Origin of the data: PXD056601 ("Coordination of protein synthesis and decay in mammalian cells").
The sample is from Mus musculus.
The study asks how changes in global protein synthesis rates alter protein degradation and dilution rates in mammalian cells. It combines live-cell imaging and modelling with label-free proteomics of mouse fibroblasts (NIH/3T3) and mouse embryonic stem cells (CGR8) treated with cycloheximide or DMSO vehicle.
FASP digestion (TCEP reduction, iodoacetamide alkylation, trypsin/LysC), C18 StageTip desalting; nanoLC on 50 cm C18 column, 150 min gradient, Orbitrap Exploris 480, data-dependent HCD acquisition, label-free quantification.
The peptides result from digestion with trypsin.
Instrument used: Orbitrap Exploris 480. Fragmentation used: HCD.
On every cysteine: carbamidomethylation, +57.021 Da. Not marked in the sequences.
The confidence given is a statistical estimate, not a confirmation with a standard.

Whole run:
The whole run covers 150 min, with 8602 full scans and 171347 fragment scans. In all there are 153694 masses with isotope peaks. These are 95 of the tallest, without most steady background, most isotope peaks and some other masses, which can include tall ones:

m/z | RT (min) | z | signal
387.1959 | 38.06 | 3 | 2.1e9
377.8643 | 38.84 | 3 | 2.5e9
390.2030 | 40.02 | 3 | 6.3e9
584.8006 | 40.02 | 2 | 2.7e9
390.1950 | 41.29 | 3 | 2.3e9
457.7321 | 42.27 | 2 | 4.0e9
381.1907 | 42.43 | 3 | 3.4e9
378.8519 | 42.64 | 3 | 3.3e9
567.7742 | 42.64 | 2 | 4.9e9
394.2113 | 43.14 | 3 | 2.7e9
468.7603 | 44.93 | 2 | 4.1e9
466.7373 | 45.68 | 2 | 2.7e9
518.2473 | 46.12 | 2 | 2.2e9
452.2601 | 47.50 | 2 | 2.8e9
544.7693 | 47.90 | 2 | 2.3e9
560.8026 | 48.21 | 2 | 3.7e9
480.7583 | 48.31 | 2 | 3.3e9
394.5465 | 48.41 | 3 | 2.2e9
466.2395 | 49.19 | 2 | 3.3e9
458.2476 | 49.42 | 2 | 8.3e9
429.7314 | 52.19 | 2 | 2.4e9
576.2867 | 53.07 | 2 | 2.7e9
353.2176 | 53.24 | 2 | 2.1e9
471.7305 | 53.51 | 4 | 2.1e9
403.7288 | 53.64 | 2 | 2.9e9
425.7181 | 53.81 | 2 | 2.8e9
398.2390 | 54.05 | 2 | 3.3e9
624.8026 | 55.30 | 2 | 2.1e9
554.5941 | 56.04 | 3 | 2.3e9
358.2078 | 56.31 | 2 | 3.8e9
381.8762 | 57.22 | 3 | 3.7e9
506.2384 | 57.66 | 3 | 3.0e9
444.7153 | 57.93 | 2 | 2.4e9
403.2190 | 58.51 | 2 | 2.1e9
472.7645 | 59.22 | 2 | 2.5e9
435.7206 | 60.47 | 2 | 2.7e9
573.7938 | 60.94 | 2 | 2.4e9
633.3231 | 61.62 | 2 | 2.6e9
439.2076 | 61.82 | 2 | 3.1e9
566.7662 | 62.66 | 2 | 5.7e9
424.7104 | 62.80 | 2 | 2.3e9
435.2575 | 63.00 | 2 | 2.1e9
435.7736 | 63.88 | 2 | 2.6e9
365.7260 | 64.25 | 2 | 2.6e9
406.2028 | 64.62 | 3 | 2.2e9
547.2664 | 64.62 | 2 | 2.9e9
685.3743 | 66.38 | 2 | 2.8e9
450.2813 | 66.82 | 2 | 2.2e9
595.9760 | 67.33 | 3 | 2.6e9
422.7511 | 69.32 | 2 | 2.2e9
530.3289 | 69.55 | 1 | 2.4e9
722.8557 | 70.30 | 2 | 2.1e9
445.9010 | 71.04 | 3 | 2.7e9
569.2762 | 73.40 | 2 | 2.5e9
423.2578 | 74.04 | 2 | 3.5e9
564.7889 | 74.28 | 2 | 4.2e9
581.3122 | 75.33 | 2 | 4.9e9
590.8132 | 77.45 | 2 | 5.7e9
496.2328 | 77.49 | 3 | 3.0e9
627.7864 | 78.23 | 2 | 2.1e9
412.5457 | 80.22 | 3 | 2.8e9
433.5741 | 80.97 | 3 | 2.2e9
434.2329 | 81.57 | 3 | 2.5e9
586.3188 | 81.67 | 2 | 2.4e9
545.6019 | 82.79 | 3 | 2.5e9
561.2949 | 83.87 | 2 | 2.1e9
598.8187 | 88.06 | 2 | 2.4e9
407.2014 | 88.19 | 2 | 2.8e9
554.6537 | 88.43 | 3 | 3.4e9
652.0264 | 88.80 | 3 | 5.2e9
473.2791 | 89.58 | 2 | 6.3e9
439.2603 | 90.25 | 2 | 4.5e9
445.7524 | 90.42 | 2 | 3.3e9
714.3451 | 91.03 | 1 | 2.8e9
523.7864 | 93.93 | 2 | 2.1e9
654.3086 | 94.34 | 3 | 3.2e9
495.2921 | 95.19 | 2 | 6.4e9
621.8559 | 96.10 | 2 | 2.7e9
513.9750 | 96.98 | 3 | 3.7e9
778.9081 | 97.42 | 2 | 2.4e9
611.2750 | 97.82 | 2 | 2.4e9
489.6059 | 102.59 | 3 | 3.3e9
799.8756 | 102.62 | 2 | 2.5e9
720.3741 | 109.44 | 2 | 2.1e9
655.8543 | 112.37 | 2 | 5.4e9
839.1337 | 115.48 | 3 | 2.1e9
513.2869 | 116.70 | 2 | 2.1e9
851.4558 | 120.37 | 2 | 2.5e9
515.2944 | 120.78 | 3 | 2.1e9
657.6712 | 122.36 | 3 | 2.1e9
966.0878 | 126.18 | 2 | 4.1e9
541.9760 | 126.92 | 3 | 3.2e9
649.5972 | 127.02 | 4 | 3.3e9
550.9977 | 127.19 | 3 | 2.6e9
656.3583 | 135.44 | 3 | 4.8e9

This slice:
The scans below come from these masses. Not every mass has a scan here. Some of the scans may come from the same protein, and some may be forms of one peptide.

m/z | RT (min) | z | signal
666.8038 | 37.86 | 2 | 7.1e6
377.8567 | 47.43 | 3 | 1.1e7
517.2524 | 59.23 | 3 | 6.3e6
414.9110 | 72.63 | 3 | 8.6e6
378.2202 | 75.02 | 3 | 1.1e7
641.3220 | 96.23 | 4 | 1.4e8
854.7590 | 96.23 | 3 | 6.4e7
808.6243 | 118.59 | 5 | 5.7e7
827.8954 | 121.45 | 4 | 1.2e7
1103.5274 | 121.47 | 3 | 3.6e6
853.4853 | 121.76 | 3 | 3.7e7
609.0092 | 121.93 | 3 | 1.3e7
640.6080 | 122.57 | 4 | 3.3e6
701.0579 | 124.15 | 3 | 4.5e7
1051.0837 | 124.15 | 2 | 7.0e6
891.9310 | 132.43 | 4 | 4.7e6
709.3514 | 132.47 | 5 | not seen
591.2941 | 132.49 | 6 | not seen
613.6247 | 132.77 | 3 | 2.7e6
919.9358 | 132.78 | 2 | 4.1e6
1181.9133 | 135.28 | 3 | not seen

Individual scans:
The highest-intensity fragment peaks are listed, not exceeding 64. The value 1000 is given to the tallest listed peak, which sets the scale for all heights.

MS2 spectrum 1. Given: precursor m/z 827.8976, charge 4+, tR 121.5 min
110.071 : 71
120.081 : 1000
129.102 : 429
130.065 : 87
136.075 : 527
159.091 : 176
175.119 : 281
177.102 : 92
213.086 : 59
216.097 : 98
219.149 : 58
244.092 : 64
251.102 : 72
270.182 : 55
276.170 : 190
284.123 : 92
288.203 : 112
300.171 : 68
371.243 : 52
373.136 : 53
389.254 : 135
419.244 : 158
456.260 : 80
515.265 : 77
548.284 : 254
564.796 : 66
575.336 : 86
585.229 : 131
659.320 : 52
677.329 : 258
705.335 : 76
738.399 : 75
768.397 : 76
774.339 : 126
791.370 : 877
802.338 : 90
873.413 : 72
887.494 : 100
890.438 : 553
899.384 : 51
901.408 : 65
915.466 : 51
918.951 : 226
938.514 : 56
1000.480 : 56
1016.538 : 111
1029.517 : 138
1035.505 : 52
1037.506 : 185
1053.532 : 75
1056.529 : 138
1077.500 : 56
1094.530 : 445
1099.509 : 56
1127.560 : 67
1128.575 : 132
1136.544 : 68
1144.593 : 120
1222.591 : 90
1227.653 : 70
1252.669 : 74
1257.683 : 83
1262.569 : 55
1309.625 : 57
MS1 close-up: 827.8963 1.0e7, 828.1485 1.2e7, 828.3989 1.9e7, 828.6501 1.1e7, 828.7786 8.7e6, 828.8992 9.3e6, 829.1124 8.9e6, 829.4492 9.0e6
Matched peaks:
imm. F	120.081
y6	791.370
y7	890.438
imm. Y	136.075
y9	1094.530
y1	175.119
y5	677.329
y4	548.284
b15++	918.951
b2	276.170
y8	1037.506
imm. W	159.091
y3	419.244
b3	389.254
int PDAWD	585.229
y6-NH3	774.339
y2	288.203
int SQ	216.097
int APD	284.123
y10	1222.591
b4	575.336
b13++	768.397
b8	1053.532
b5	738.399
b10	1252.669
y7-NH3	873.413
int YS	251.102
b19++	1136.544
int LW	300.171
int NE	244.092
int PD	213.086
y11	1309.625
y9-NH3	1077.500
b7	938.514
b16++	1000.480
b18-NH3++	1099.509
int NEE	373.136
b3-H2O	371.243
y5-H2O	659.320
Putative peptide: FKLWYTVDKAPDAWDYSQGFVNEEMIR
Confidence in the match: 0.98
Probably co-isolated: SVYAHFPINVVIQENGSLVEIR/3 at m/z 828.78, with b6 705.335, y8 887.494, b8 915.466, y9 1016.538, b9 1029.517, b10 1128.575, y10 1144.593, b11 1227.653, y11 1257.683

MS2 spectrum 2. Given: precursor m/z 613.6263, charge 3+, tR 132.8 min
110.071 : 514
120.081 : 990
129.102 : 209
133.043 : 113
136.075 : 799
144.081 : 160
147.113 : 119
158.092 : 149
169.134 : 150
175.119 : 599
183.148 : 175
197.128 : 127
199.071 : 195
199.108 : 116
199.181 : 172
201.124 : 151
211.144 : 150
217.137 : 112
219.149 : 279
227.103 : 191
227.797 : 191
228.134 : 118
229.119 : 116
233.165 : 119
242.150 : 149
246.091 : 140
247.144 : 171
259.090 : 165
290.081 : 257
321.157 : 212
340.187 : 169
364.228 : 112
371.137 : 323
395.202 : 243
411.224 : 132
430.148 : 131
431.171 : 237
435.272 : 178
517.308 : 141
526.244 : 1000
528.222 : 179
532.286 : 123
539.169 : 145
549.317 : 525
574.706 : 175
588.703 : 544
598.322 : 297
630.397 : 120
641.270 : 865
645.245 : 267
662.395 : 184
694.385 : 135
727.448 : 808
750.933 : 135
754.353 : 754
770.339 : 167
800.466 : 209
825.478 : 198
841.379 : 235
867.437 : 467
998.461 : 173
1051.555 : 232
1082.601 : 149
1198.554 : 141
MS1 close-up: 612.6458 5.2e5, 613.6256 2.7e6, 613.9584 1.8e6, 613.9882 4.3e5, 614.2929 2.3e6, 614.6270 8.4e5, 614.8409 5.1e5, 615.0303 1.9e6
Matched peaks:
y4	526.244
y5	641.270
imm. Y	136.075
y6	754.353
y1	175.119
y7	867.437
y3	395.202
b4	431.171
b8	841.379
y2-NH3	321.157
b5	528.222
int PLE	340.187
b7	770.339
y1-NH3	158.092
y10	1198.554
b2	246.091
int PLEA	411.224
Putative peptide: MNANPLEAMLLDMGYR
Confidence in the match: 0.99

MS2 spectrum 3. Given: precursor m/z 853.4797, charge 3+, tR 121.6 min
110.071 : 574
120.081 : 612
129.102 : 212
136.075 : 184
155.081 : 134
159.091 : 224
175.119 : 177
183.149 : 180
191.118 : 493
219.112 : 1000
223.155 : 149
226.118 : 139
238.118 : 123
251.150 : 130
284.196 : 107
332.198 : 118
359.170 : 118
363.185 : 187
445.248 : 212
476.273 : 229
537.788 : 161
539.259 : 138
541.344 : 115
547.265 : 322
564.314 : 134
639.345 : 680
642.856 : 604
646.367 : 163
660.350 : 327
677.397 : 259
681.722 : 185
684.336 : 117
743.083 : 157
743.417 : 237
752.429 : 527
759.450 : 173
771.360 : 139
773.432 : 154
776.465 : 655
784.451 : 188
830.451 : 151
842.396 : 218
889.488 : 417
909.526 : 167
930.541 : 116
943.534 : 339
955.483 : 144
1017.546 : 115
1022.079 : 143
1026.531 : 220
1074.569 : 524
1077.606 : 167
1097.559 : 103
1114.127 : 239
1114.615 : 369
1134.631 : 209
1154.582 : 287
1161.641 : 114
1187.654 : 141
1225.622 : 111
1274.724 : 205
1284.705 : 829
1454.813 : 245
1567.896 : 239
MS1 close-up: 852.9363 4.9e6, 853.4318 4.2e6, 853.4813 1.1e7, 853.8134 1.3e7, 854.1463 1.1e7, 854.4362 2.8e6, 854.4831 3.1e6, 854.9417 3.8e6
Matched peaks:
b2	219.112
y11	1284.705
y5	639.345
imm. F	120.081
y11++	642.856
imm. H	110.071
y6	752.429
y9	1074.569
a2	191.118
y7	889.488
int PSPQHI	660.350
int PSPQH	547.265
y13	1454.813
y20++	1114.127
y14	1567.896
y20+++ iso1	743.417
y7++	445.248
b12	1274.724
y14++	784.451
imm. Y	136.075
y1	175.119
y16++	909.526
int PQHILG	646.367
y9++	537.788
y20+++	743.083
int HI-CO	223.155
y18++	1022.079
y10	1187.654
int PQ	226.118
int HI	251.150
b3	332.198
y8	1017.546
b11	1161.641
int ILG	284.196
Putative peptide: FALPSPQHILGLPIGQHIYLSTR
Confidence in the match: 0.99

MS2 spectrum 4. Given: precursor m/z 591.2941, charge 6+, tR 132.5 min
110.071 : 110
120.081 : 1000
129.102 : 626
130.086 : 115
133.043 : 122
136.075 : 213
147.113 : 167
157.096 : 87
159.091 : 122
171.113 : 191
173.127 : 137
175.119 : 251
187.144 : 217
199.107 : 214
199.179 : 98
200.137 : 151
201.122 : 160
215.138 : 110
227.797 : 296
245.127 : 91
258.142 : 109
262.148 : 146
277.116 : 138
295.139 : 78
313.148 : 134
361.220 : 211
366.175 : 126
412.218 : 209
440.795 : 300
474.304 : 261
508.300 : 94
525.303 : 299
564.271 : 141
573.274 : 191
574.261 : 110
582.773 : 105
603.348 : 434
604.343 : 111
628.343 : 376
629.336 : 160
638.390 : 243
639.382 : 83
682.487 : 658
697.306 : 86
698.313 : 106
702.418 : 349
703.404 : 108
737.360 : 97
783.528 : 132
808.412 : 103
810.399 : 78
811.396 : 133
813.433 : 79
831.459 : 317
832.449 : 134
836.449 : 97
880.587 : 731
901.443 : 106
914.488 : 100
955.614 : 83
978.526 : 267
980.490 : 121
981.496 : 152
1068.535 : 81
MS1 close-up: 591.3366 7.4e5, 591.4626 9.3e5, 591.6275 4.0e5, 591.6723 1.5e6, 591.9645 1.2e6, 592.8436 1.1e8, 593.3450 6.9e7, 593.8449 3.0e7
Matched peaks:
imm. F	120.081
y5	628.343
y1	175.119
b5	564.271
b3	366.175
imm. C(cam)	133.043
imm. H	110.071
y7	901.443
y12-H2O++	737.360
Putative peptide: DHLPTPGEEPLILMCGPPPMIQFACLPNLER
Confidence in the match: 0.60

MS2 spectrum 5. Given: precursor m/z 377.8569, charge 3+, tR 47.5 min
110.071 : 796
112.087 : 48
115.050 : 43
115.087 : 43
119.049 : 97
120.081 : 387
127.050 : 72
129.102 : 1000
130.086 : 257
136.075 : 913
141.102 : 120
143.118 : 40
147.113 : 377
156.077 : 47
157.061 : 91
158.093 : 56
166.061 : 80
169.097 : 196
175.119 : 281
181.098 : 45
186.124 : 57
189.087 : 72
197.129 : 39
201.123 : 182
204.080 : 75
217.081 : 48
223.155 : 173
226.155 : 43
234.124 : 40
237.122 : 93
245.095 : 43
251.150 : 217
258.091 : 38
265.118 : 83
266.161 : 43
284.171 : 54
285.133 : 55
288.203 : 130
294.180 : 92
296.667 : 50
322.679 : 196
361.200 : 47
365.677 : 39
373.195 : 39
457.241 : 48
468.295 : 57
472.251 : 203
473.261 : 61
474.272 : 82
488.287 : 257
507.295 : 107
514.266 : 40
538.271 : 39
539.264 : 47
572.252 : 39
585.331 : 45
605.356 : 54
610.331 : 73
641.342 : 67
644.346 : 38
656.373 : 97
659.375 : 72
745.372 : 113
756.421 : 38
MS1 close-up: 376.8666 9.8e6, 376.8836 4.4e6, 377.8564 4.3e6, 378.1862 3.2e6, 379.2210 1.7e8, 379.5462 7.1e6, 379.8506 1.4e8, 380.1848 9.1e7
Matched peaks:
y1-H2O	129.102
imm. Y	136.075
imm. H	110.071
imm. F	120.081
y1	147.113
y1-NH3	130.086
y4	468.295
y5	605.356
y2	284.171
y2-H2O	266.161
Putative peptide: YSEFHALHK
Confidence in the match: 0.95

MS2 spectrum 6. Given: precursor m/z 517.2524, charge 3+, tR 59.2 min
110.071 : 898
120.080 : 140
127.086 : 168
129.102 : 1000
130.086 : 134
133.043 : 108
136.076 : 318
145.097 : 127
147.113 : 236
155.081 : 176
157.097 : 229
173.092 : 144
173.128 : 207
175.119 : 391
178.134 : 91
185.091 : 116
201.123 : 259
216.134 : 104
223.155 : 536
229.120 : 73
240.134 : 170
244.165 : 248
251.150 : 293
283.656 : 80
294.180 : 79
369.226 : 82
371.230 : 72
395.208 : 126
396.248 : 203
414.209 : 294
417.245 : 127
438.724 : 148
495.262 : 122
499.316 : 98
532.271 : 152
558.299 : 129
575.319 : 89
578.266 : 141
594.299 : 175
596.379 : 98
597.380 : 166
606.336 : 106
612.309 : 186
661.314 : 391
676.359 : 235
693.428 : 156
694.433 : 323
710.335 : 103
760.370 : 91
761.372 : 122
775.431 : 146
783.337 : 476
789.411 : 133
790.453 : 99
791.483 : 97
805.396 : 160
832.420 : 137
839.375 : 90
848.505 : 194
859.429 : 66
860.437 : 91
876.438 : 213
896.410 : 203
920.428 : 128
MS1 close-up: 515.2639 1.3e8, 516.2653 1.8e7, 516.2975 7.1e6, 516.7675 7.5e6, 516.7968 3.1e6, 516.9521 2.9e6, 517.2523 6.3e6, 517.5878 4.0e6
Matched peaks:
y1-H2O	129.102
b4	414.209
y1	147.113
b6	612.309
b6-H2O	594.299
imm. F	120.080
y1-NH3	130.086
y8-H2O	920.428
y6	710.335
y7	839.375
y2	294.180
Putative peptide: ARADPTVESEEAFK
Confidence in the match: 0.90

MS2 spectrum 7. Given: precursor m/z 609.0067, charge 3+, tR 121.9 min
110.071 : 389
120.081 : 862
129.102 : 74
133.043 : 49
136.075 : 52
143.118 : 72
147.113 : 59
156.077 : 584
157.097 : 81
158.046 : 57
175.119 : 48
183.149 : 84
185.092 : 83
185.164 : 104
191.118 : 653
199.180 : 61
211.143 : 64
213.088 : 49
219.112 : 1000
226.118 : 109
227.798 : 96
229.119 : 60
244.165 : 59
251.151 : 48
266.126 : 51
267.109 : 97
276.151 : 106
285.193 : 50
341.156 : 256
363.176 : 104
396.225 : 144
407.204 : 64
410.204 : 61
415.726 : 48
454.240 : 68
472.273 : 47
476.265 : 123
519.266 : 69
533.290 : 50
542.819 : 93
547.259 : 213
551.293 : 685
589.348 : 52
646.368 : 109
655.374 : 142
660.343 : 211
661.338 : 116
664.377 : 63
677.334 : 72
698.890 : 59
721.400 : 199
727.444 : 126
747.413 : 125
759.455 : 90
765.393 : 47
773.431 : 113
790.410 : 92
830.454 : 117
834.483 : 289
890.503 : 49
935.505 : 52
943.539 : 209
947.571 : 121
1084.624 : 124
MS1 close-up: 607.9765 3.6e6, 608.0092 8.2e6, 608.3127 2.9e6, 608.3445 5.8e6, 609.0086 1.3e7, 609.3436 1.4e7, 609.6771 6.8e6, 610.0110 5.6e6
Relative to scan 3, the neutral mass is about 733.42 Da lighter. Recurring here: scan 3's b2. Shifted by that mass, divided by the ion's charge: scan 3's y9 to 341.156 (y3 here), y10 to 454.240 (y4 here), y11 to 551.293 (y5 here), y11++ to 276.151 (y5++ here), y13 to 721.400 (y7 here).
Matched peaks:
b2	219.112
imm. F	120.081
y5	551.293
a2	191.118
y1	156.077
imm. H	110.071
y8	834.483
y3	341.156
int PSPQH	547.259
int PSPQHI	660.343
y7	721.400
int PIGQ	396.225
y12++	655.374
y14++	747.413
y10	1084.624
int PQHI	476.265
y9	947.571
int PQHILG	646.368
int PQ	226.118
y5++	276.151
int PQH	363.176
y2-NH3	267.109
y10++	542.819
int LP-CO	183.149
int PS	185.092
int PS-CO	157.097
y4	454.240
int LP	211.143
y6	664.377
int PSPQ	410.204
y13++	698.890
int PQHIL	589.348
y2-H2O	266.126
int HI	251.151
Putative peptide: FALPSPQHILGLPIGQH
Confidence in the match: 0.99

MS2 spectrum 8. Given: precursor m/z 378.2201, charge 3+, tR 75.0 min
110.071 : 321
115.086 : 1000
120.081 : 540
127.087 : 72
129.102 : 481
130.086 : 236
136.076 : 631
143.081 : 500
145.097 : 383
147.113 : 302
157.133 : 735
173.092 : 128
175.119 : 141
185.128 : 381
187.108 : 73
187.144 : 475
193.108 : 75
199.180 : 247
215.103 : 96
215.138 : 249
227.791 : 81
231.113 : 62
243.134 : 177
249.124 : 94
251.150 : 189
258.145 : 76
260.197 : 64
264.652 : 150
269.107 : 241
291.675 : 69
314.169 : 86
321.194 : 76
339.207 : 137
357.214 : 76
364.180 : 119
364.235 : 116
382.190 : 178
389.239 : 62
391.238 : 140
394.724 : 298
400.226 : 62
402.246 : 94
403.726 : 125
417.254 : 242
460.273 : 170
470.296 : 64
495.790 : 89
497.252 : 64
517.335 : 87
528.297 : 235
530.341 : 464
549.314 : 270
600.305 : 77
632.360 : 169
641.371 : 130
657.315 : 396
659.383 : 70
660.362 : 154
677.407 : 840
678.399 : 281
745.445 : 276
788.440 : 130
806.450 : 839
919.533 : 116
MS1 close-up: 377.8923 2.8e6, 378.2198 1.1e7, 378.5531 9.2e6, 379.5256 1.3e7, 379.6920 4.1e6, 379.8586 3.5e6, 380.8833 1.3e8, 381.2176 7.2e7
Matched peaks:
y5	677.407
y6	806.450
imm. F	120.081
y1-H2O	129.102
y1	147.113
y6-H2O++	394.724
y3	417.254
y1-NH3	130.086
y7++	460.273
y5++	339.207
y6-H2O	788.440
y6++	403.726
y7	919.533
y3-NH3	400.226
Putative peptide: GRLELFRNK
Confidence in the match: 0.50

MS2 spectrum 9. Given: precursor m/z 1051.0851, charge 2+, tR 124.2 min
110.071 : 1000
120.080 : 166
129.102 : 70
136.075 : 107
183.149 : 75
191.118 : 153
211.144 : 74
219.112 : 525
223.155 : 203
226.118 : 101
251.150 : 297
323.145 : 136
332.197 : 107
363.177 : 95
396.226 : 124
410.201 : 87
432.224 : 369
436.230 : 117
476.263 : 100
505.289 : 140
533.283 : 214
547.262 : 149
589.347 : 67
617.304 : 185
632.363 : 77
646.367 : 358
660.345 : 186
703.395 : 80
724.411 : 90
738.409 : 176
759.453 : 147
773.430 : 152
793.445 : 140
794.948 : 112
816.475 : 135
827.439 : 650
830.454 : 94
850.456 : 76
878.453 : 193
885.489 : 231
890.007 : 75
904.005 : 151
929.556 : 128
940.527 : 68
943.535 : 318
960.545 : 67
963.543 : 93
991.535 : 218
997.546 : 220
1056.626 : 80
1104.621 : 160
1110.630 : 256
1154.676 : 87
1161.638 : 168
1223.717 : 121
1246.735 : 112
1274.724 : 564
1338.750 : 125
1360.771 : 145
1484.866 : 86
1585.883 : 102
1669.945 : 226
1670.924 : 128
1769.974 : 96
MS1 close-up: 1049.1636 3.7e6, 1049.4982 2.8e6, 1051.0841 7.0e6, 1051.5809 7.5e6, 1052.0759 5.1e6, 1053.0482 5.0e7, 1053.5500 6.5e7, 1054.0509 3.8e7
Relative to scan 7, the neutral mass is about 276.16 Da heavier. Recurring here: scan 7's b2. Moved by the same mass: that scan's y1 to 432.224 (y3 here), y3 to 617.304 (y5 here), y5 to 827.439 (y7 here), y6 to 940.527 (y8 here), y7 to 997.546 (y9 here).
Matched peaks:
imm. H	110.071
y7	827.439
b12	1274.724
b2	219.112
y3	432.224
int PQHILG	646.367
int HI	251.150
y10	1110.630
y16++	885.489
b16	1669.945
y9	997.546
b9	991.535
int PIGQH	533.283
int HI-CO	223.155
b8	878.453
int PSPQHI	660.345
y5	617.304
b11	1161.638
imm. F	120.080
b10	1104.621
a2	191.118
b17++	904.005
int PSPQH	547.262
y12	1360.771
y14++	793.445
int GQH	323.145
int PIGQ	396.226
y11	1223.717
int IGQH	436.230
a12	1246.735
imm. Y	136.075
b3	332.197
y14	1585.883
int PQ	226.118
int PQHI	476.263
y16	1769.974
int PQH	363.177
a9	963.543
int PSPQ	410.201
b14	1484.866
a8	850.456
int LP-CO	183.149
int LP	211.144
y8	940.527
int PQHIL	589.347
b18++	960.545
Putative peptide: FALPSPQHILGLPIGQHIY
Confidence in the match: 0.99

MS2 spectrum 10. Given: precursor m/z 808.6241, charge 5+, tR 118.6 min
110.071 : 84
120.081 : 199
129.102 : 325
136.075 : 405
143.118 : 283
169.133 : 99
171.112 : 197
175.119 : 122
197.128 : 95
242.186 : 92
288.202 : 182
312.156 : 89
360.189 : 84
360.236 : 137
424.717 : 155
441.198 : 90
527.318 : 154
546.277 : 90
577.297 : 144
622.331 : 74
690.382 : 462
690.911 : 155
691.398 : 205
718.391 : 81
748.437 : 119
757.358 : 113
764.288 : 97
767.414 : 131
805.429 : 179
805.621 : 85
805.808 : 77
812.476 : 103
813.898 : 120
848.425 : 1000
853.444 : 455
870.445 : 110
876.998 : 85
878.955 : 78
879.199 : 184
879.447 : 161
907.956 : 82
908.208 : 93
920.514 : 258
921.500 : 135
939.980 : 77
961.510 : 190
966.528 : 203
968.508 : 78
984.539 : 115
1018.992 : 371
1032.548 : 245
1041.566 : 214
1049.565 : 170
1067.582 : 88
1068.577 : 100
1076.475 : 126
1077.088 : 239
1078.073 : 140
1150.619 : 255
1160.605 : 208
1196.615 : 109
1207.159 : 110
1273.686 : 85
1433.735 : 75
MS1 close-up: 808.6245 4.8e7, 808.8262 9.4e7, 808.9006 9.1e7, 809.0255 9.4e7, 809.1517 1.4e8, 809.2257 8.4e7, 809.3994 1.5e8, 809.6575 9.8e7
Matched peaks:
b8	853.444
imm. Y	136.075
a2	143.118
y15++	920.514
y19++	1150.619
y17-H2O++	1032.548
y18++	1077.088
y8	1041.566
imm. F	120.081
b2	171.112
y2	288.202
y11++	690.911
b5	527.318
y19+++	767.414
y1	175.119
b14++	813.898
y12++	748.437
y16++	984.539
b13++	757.358
y20++	1207.159
b15++	870.445
y13++	812.476
y18-NH3++	1068.577
int LK	242.186
b10++	546.277
y14++	876.998
imm. H	110.071
y18+++	718.391
Putative peptide: AVLKDPNDHTVCYLLFANQSEKDILLRPELEELR
Confidence in the match: 0.99

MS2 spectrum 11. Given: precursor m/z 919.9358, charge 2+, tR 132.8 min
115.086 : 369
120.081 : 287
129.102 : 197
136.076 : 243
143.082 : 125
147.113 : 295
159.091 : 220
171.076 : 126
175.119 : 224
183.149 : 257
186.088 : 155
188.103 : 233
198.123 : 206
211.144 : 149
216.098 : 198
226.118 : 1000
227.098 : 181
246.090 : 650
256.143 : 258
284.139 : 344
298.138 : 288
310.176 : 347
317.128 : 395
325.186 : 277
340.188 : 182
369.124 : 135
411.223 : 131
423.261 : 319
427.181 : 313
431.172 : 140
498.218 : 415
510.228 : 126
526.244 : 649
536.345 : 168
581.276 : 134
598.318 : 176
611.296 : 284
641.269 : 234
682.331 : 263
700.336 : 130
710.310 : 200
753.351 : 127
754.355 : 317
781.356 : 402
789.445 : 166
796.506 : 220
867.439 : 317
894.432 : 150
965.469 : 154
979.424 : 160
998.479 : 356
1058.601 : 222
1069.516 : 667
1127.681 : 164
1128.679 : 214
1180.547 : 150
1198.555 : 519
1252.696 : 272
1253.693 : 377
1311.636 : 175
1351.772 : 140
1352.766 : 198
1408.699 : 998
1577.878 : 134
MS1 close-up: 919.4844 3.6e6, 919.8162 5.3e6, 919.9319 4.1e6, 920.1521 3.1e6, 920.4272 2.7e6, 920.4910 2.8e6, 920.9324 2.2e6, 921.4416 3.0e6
Same neutral mass as scan 2, in a different charge state and at about the same time. Recurring here: scan 2's b2, b4, y1, y4, y5, y6, y7 and y10.
Matched peaks:
y12	1408.699
y9	1069.516
b2	246.090
y4	526.244
y10	1198.555
b3	317.128
y8	998.479
y7	867.439
y6	754.355
int NPL	325.186
imm. Y	136.076
y5	641.269
y1	175.119
int PLE	340.188
y11	1311.636
y10-H2O	1180.547
b4	431.172
int PLEA	411.223
Putative peptide: MNANPLEAMLLDMGYR
Confidence in the match: 0.99

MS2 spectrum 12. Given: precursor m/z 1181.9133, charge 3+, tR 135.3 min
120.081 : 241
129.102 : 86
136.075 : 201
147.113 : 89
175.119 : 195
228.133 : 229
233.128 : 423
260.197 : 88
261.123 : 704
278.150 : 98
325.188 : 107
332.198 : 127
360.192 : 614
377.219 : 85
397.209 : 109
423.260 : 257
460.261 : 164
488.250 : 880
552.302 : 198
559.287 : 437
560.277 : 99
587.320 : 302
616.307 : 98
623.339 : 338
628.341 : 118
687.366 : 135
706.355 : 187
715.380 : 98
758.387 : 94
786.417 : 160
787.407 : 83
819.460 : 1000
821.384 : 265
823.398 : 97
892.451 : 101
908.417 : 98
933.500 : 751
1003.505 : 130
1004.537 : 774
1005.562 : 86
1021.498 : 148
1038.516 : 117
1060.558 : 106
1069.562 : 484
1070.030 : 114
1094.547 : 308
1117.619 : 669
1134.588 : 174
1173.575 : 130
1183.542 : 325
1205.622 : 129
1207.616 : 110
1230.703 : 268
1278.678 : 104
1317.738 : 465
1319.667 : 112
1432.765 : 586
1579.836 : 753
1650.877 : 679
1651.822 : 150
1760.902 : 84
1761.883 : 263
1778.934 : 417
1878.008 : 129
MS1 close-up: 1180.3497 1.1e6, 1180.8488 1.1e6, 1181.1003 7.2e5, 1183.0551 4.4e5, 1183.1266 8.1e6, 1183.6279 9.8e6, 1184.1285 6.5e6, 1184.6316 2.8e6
Matched peaks: no assignments
Putative peptide: not identified

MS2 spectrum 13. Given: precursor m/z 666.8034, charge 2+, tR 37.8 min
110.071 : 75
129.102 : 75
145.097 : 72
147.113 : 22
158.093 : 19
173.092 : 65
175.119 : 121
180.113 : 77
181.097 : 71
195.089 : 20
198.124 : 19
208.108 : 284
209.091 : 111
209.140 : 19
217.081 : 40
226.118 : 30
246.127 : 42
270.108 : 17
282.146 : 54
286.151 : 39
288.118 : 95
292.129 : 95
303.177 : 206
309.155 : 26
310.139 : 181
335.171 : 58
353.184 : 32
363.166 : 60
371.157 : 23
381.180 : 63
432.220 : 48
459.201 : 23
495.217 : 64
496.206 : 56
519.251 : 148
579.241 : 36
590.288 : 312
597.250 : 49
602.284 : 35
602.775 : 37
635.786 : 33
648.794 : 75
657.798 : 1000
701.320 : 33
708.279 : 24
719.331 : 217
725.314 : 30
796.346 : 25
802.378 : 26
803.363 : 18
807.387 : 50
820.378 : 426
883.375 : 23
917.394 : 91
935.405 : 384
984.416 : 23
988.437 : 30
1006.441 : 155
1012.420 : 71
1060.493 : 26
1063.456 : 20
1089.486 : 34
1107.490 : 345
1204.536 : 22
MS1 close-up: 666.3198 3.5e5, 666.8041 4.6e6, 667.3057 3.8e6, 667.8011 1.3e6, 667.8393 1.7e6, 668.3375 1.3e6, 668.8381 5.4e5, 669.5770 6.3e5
Matched peaks:
p-H2O++	657.798
y7	820.378
y8	935.405
y10	1107.490
y5	590.288
b2-H2O	208.108
y6	719.331
y2	303.177
b3-NH3	310.139
y9	1006.441
y4	519.251
y1	175.119
b2-NH3	209.091
int TAD	288.118
y8-H2O	917.394
int TA-CO	145.097
b10-H2O	1012.420
int TA	173.092
b5-H2O	495.217
b4-NH3	381.180
b5-NH3	496.206
b6-NH3	597.250
y3	432.220
int DT	217.081
y2-NH3	286.151
y11++	602.775
y10-H2O	1089.486
y6-H2O	701.320
b2	226.118
b7-H2O	725.314
y9-H2O	988.437
b3-H2O	309.155
b8-H2O	796.346
y8-H2O++	459.201
b9-H2O	883.375
y11	1204.536
y1-NH3	158.093
a2	198.124
int TAD-H2O	270.108
Putative peptide: QPTADTEASEQR
Confidence in the match: 0.99

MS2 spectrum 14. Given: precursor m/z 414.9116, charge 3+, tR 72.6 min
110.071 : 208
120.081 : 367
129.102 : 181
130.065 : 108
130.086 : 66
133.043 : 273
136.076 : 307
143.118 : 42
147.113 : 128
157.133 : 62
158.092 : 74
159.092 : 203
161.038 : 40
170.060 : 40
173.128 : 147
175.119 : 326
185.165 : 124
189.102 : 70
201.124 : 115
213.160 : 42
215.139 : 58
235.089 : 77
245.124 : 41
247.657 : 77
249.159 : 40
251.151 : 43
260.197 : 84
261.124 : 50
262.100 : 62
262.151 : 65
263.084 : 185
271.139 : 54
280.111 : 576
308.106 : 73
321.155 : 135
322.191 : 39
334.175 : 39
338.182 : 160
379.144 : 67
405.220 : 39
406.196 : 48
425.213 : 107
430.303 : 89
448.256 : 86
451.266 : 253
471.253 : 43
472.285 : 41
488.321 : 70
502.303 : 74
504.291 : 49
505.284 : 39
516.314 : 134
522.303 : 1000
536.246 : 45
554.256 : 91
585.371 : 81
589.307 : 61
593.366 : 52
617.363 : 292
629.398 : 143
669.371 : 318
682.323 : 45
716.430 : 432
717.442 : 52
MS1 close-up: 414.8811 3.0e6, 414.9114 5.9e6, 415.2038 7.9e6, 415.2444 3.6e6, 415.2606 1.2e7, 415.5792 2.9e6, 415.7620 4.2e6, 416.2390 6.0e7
Matched peaks:
b5	522.303
imm. Y	136.076
int LHTV	451.266
imm. H	110.071
y1-H2O	129.102
int HTV	338.182
y1	147.113
y4	430.303
y2	260.197
y1-NH3	130.086
a2	157.133
y5	593.366
b5-H2O	504.291
int YGL	334.175
b3	322.191
b4-H2O	405.220
Putative peptide: ALHTVQYGLLK
Confidence in the match: 0.99

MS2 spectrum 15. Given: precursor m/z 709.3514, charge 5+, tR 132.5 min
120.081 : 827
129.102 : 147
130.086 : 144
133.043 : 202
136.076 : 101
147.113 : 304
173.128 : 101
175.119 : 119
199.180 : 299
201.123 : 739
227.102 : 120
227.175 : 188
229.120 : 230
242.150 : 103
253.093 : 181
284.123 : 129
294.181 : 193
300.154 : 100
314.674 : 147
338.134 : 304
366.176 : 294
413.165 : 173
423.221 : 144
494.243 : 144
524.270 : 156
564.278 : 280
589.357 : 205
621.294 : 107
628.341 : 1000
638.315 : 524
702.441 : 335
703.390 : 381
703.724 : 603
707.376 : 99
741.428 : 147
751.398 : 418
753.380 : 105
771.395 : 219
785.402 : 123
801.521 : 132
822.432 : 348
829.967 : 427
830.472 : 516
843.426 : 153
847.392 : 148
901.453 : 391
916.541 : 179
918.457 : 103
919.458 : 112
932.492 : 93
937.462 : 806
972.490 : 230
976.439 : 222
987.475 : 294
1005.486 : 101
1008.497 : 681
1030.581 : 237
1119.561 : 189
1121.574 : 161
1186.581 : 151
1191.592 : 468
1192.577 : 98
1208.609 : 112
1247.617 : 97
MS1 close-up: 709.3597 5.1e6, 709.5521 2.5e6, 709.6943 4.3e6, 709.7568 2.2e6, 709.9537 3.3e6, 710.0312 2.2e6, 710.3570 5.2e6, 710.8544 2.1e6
Matched peaks:
y5	628.341
imm. F	120.081
y7	901.453
b3	366.176
b5	564.278
y8	972.490
b9	976.439
imm. C(cam)	133.043
y9	1119.561
b2	253.093
int PGEE	413.165
y14++	843.426
b11	1186.581
b8	847.392
y5++	314.674
y6	741.428
int PGE	284.123
y1	175.119
y10	1247.617
Putative peptide: DHLPTPGEEPLILMCGPPPMIQFACLPNLER
Confidence in the match: 0.90

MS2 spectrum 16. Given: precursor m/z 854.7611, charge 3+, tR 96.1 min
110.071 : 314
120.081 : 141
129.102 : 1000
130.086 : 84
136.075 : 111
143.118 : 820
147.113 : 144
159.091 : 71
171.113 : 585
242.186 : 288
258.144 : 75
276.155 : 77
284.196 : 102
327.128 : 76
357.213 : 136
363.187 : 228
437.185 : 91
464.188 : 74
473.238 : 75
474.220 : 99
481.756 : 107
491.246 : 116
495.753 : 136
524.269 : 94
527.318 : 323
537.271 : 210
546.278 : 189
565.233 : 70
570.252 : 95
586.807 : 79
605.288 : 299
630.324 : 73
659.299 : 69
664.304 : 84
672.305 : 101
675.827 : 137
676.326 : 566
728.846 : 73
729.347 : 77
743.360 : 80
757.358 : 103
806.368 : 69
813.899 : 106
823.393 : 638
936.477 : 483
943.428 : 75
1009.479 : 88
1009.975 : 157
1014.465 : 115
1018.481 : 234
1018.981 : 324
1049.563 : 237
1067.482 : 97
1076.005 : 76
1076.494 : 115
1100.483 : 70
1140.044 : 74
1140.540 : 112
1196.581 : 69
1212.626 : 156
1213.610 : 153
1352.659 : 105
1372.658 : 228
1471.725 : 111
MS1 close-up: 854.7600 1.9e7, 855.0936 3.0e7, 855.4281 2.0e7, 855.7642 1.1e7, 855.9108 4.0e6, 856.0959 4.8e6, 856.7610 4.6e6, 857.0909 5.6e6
Compared with scan 10, the neutral mass is about 1476.82 Da lighter. The peaks in common include that scan's b2, b5, b10++, b13++ and b14++.
Matched peaks:
y1-H2O	129.102
a2	143.118
y7	823.393
b2	171.113
y6	676.326
y8	936.477
y17++ iso1	1018.981
b5	527.318
imm. H	110.071
y5	605.288
int LK	242.186
y9	1049.563
y17++	1018.481
y3	363.187
y11	1372.658
b10-H2O++	537.271
b10++	546.278
y17-NH3++	1009.975
y10	1212.626
y1	147.113
imm. F	120.081
b12++	675.827
b9++	495.753
int LKD	357.213
y4	491.246
y19++ iso1	1140.540
y12	1471.725
imm. Y	136.075
b14++	813.899
b13++	757.358
b3	284.196
y4-NH3	474.220
y18-NH3++	1067.482
int CYL	437.185
y17-H2O++	1009.479
y1-NH3	130.086
int PNDHTV	664.304
b11-H2O++	586.807
y2	276.155
int DPN	327.128
y2-H2O	258.144
y4-H2O	473.238
int PNDH	464.188
y19++	1140.044
int PNDHT	565.233
y20++	1196.581
y7-NH3	806.368
y6-NH3	659.299
Putative peptide: AVLKDPNDHTVCYLLFANQSEK
Confidence in the match: 0.99

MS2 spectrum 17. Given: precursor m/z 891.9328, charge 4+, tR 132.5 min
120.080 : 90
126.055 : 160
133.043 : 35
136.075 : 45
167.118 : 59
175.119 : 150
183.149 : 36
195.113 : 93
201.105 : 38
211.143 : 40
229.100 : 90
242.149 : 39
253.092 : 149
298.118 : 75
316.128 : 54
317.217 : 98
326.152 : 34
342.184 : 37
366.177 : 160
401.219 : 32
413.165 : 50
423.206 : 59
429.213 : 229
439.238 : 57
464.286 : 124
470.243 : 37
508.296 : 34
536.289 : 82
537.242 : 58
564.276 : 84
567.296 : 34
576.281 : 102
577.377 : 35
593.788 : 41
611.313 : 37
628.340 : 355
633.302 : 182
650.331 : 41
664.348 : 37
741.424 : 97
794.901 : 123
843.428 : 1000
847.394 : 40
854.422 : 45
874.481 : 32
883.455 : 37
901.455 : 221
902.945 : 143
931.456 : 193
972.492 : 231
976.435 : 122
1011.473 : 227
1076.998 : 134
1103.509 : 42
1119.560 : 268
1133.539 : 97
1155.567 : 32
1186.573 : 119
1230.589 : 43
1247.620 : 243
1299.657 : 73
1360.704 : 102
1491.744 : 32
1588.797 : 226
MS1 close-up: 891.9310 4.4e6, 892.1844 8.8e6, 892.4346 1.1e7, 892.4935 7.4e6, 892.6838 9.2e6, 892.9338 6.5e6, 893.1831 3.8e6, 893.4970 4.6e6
Matched peaks: no assignments
Putative peptide: unidentified

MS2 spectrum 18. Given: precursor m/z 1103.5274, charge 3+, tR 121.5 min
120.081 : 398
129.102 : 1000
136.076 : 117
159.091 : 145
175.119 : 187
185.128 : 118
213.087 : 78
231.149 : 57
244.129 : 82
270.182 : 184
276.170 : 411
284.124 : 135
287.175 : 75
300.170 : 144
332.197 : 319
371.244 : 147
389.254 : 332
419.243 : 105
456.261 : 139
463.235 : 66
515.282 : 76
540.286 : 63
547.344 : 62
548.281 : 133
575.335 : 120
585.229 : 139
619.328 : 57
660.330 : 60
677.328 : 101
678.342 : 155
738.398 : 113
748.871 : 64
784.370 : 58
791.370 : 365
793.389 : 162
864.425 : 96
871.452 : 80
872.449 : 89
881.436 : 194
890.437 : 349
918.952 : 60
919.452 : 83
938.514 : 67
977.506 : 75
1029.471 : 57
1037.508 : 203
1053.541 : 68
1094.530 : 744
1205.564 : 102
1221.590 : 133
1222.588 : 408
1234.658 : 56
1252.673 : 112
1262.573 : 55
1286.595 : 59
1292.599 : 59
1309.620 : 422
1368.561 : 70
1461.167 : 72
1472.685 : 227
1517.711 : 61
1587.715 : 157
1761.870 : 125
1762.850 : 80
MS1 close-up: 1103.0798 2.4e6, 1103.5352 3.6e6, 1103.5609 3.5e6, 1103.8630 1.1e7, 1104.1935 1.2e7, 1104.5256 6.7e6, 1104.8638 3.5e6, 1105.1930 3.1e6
The same neutral mass as scan 1, at another charge and at about the same time. Recurring here: that scan's y4, y5, y6, y7, y8, y9, y10 and y11.
Matched peaks:
y9	1094.530
y11	1309.620
b2	276.170
y10	1222.588
imm. F	120.081
y6	791.370
y7	890.437
b3	389.254
y12	1472.685
y8	1037.508
y1	175.119
y13	1587.715
b3-H2O	371.244
imm. W	159.091
int LW	300.170
int PDAWD	585.229
int APD	284.124
y4	548.281
b4	575.335
imm. Y	136.076
b5	738.398
b10	1252.673
y3	419.243
y10-NH3	1205.564
y5	677.328
b15++ iso1	919.452
int DK	244.129
int PD	213.087
b8	1053.541
b7	938.514
int LWY	463.235
b15++	918.952
y11-NH3	1292.599
b10-H2O	1234.658
Putative peptide: FKLWYTVDKAPDAWDYSQGFVNEEMIR
Confidence in the match: 0.99

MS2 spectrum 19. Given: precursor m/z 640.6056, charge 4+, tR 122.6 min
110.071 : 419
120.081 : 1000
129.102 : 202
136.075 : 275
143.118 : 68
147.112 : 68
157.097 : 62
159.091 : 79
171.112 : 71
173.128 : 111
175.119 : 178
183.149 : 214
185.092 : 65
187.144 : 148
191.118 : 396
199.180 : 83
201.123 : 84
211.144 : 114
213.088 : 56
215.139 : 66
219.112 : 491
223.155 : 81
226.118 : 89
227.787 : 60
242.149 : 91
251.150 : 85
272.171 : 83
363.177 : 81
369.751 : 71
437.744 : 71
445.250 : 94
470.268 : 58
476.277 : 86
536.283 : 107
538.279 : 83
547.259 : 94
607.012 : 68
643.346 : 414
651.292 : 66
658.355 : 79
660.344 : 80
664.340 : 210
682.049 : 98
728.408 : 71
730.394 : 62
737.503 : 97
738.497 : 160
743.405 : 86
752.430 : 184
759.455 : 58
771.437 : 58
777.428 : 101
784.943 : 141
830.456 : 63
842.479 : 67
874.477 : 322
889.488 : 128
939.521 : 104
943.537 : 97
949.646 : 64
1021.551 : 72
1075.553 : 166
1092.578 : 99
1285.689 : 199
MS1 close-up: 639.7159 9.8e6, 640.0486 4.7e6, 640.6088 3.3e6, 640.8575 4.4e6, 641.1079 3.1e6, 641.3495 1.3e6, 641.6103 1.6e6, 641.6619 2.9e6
Compared with scan 3, the neutral mass is about 0.98 Da heavier. The peaks in common include that scan's b2, y1, y6, y7 and y7++. Shifted by that mass, divided by the ion's charge: that scan's y9 to 1075.553, y9++ to 538.279, y11 to 1285.689, y11++ to 643.346, y14++ to 784.943.
Matched peaks:
imm. F	120.081
b2	219.112
imm. H	110.071
y11++	643.346
a2	191.118
imm. Y	136.075
int LP-CO	183.149
y11	1285.689
y6	752.430
y1	175.119
y9	1075.553
y14++	784.943
y7	889.488
int LP	211.144
int LS-CO	173.128
y18+++	682.049
int PSPQH	547.259
y7++	445.250
int PQ	226.118
y4	476.277
y20+++	743.405
int HI	251.150
int LS	201.123
y9++	538.279
int PQH	363.177
int HI-CO	223.155
int PSPQHI	660.344
int LG	171.112
y16+++	607.012
int LG-CO	143.118
int PS	185.092
int PS-CO	157.097
Putative peptide: FALPSPQHILGLPIGQ(deam)HIYLSTR
Confidence in the match: 0.98

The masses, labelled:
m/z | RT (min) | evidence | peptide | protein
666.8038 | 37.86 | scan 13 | QPTADTEASEQR | Nup188
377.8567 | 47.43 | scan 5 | YSEFHALHK | Snx24
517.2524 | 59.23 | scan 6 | ARADPTVESEEAFK | Morf4l2
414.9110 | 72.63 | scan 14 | ALHTVQYGLLK | Nup188
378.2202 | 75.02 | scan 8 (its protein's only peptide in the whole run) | GRLELFRNK (uncertain) | Adgrg4, if the peptide is right (rests on one peptide)
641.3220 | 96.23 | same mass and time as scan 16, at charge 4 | AVLKDPNDHTVCYLLFANQSEK | Cyb5r3
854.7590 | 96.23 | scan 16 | AVLKDPNDHTVCYLLFANQSEK | Cyb5r3
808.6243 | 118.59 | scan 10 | AVLKDPNDHTVCYLLFANQSEKDILLRPELEELR | Cyb5r3
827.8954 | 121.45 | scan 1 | FKLWYTVDKAPDAWDYSQGFVNEEMIR | Cyb5r3
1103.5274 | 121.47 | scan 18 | FKLWYTVDKAPDAWDYSQGFVNEEMIR | Cyb5r3
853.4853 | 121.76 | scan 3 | FALPSPQHILGLPIGQHIYLSTR | Cyb5r3
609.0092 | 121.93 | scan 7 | FALPSPQHILGLPIGQH | Cyb5r3
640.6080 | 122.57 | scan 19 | FALPSPQHILGLPIGQ(deam)HIYLSTR | Cyb5r3
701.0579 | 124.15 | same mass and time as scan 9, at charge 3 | FALPSPQHILGLPIGQHIY | Cyb5r3
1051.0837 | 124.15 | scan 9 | FALPSPQHILGLPIGQHIY | Cyb5r3
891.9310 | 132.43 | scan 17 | no label | -
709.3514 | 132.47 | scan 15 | DHLPTPGEEPLILMCGPPPMIQFACLPNLER | Cyb5r3
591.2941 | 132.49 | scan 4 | DHLPTPGEEPLILMCGPPPMIQFACLPNLER (uncertain) | Cyb5r3, if the peptide is right
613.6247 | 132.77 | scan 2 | MNANPLEAMLLDMGYR | Wdtc1
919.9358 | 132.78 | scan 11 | MNANPLEAMLLDMGYR | Wdtc1
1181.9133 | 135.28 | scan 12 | no label | -

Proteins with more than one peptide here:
- Scans 1, 3, 7, 9, 10, 15, 16, 18 and 19: 7 peptides of NADH-cytochrome b5 reductase 3 (Cyb5r3, Q9DCN2). These scans cover residues 62-84, 193-226 and 233-290 of its 301 residues. Scan 4 may belong here too.
- Scans 13 and 14: 2 peptides of Nucleoporin NUP188 (Nup188, Q6ZQH8). These scans cover residues 1544-1566 of its 1759 residues.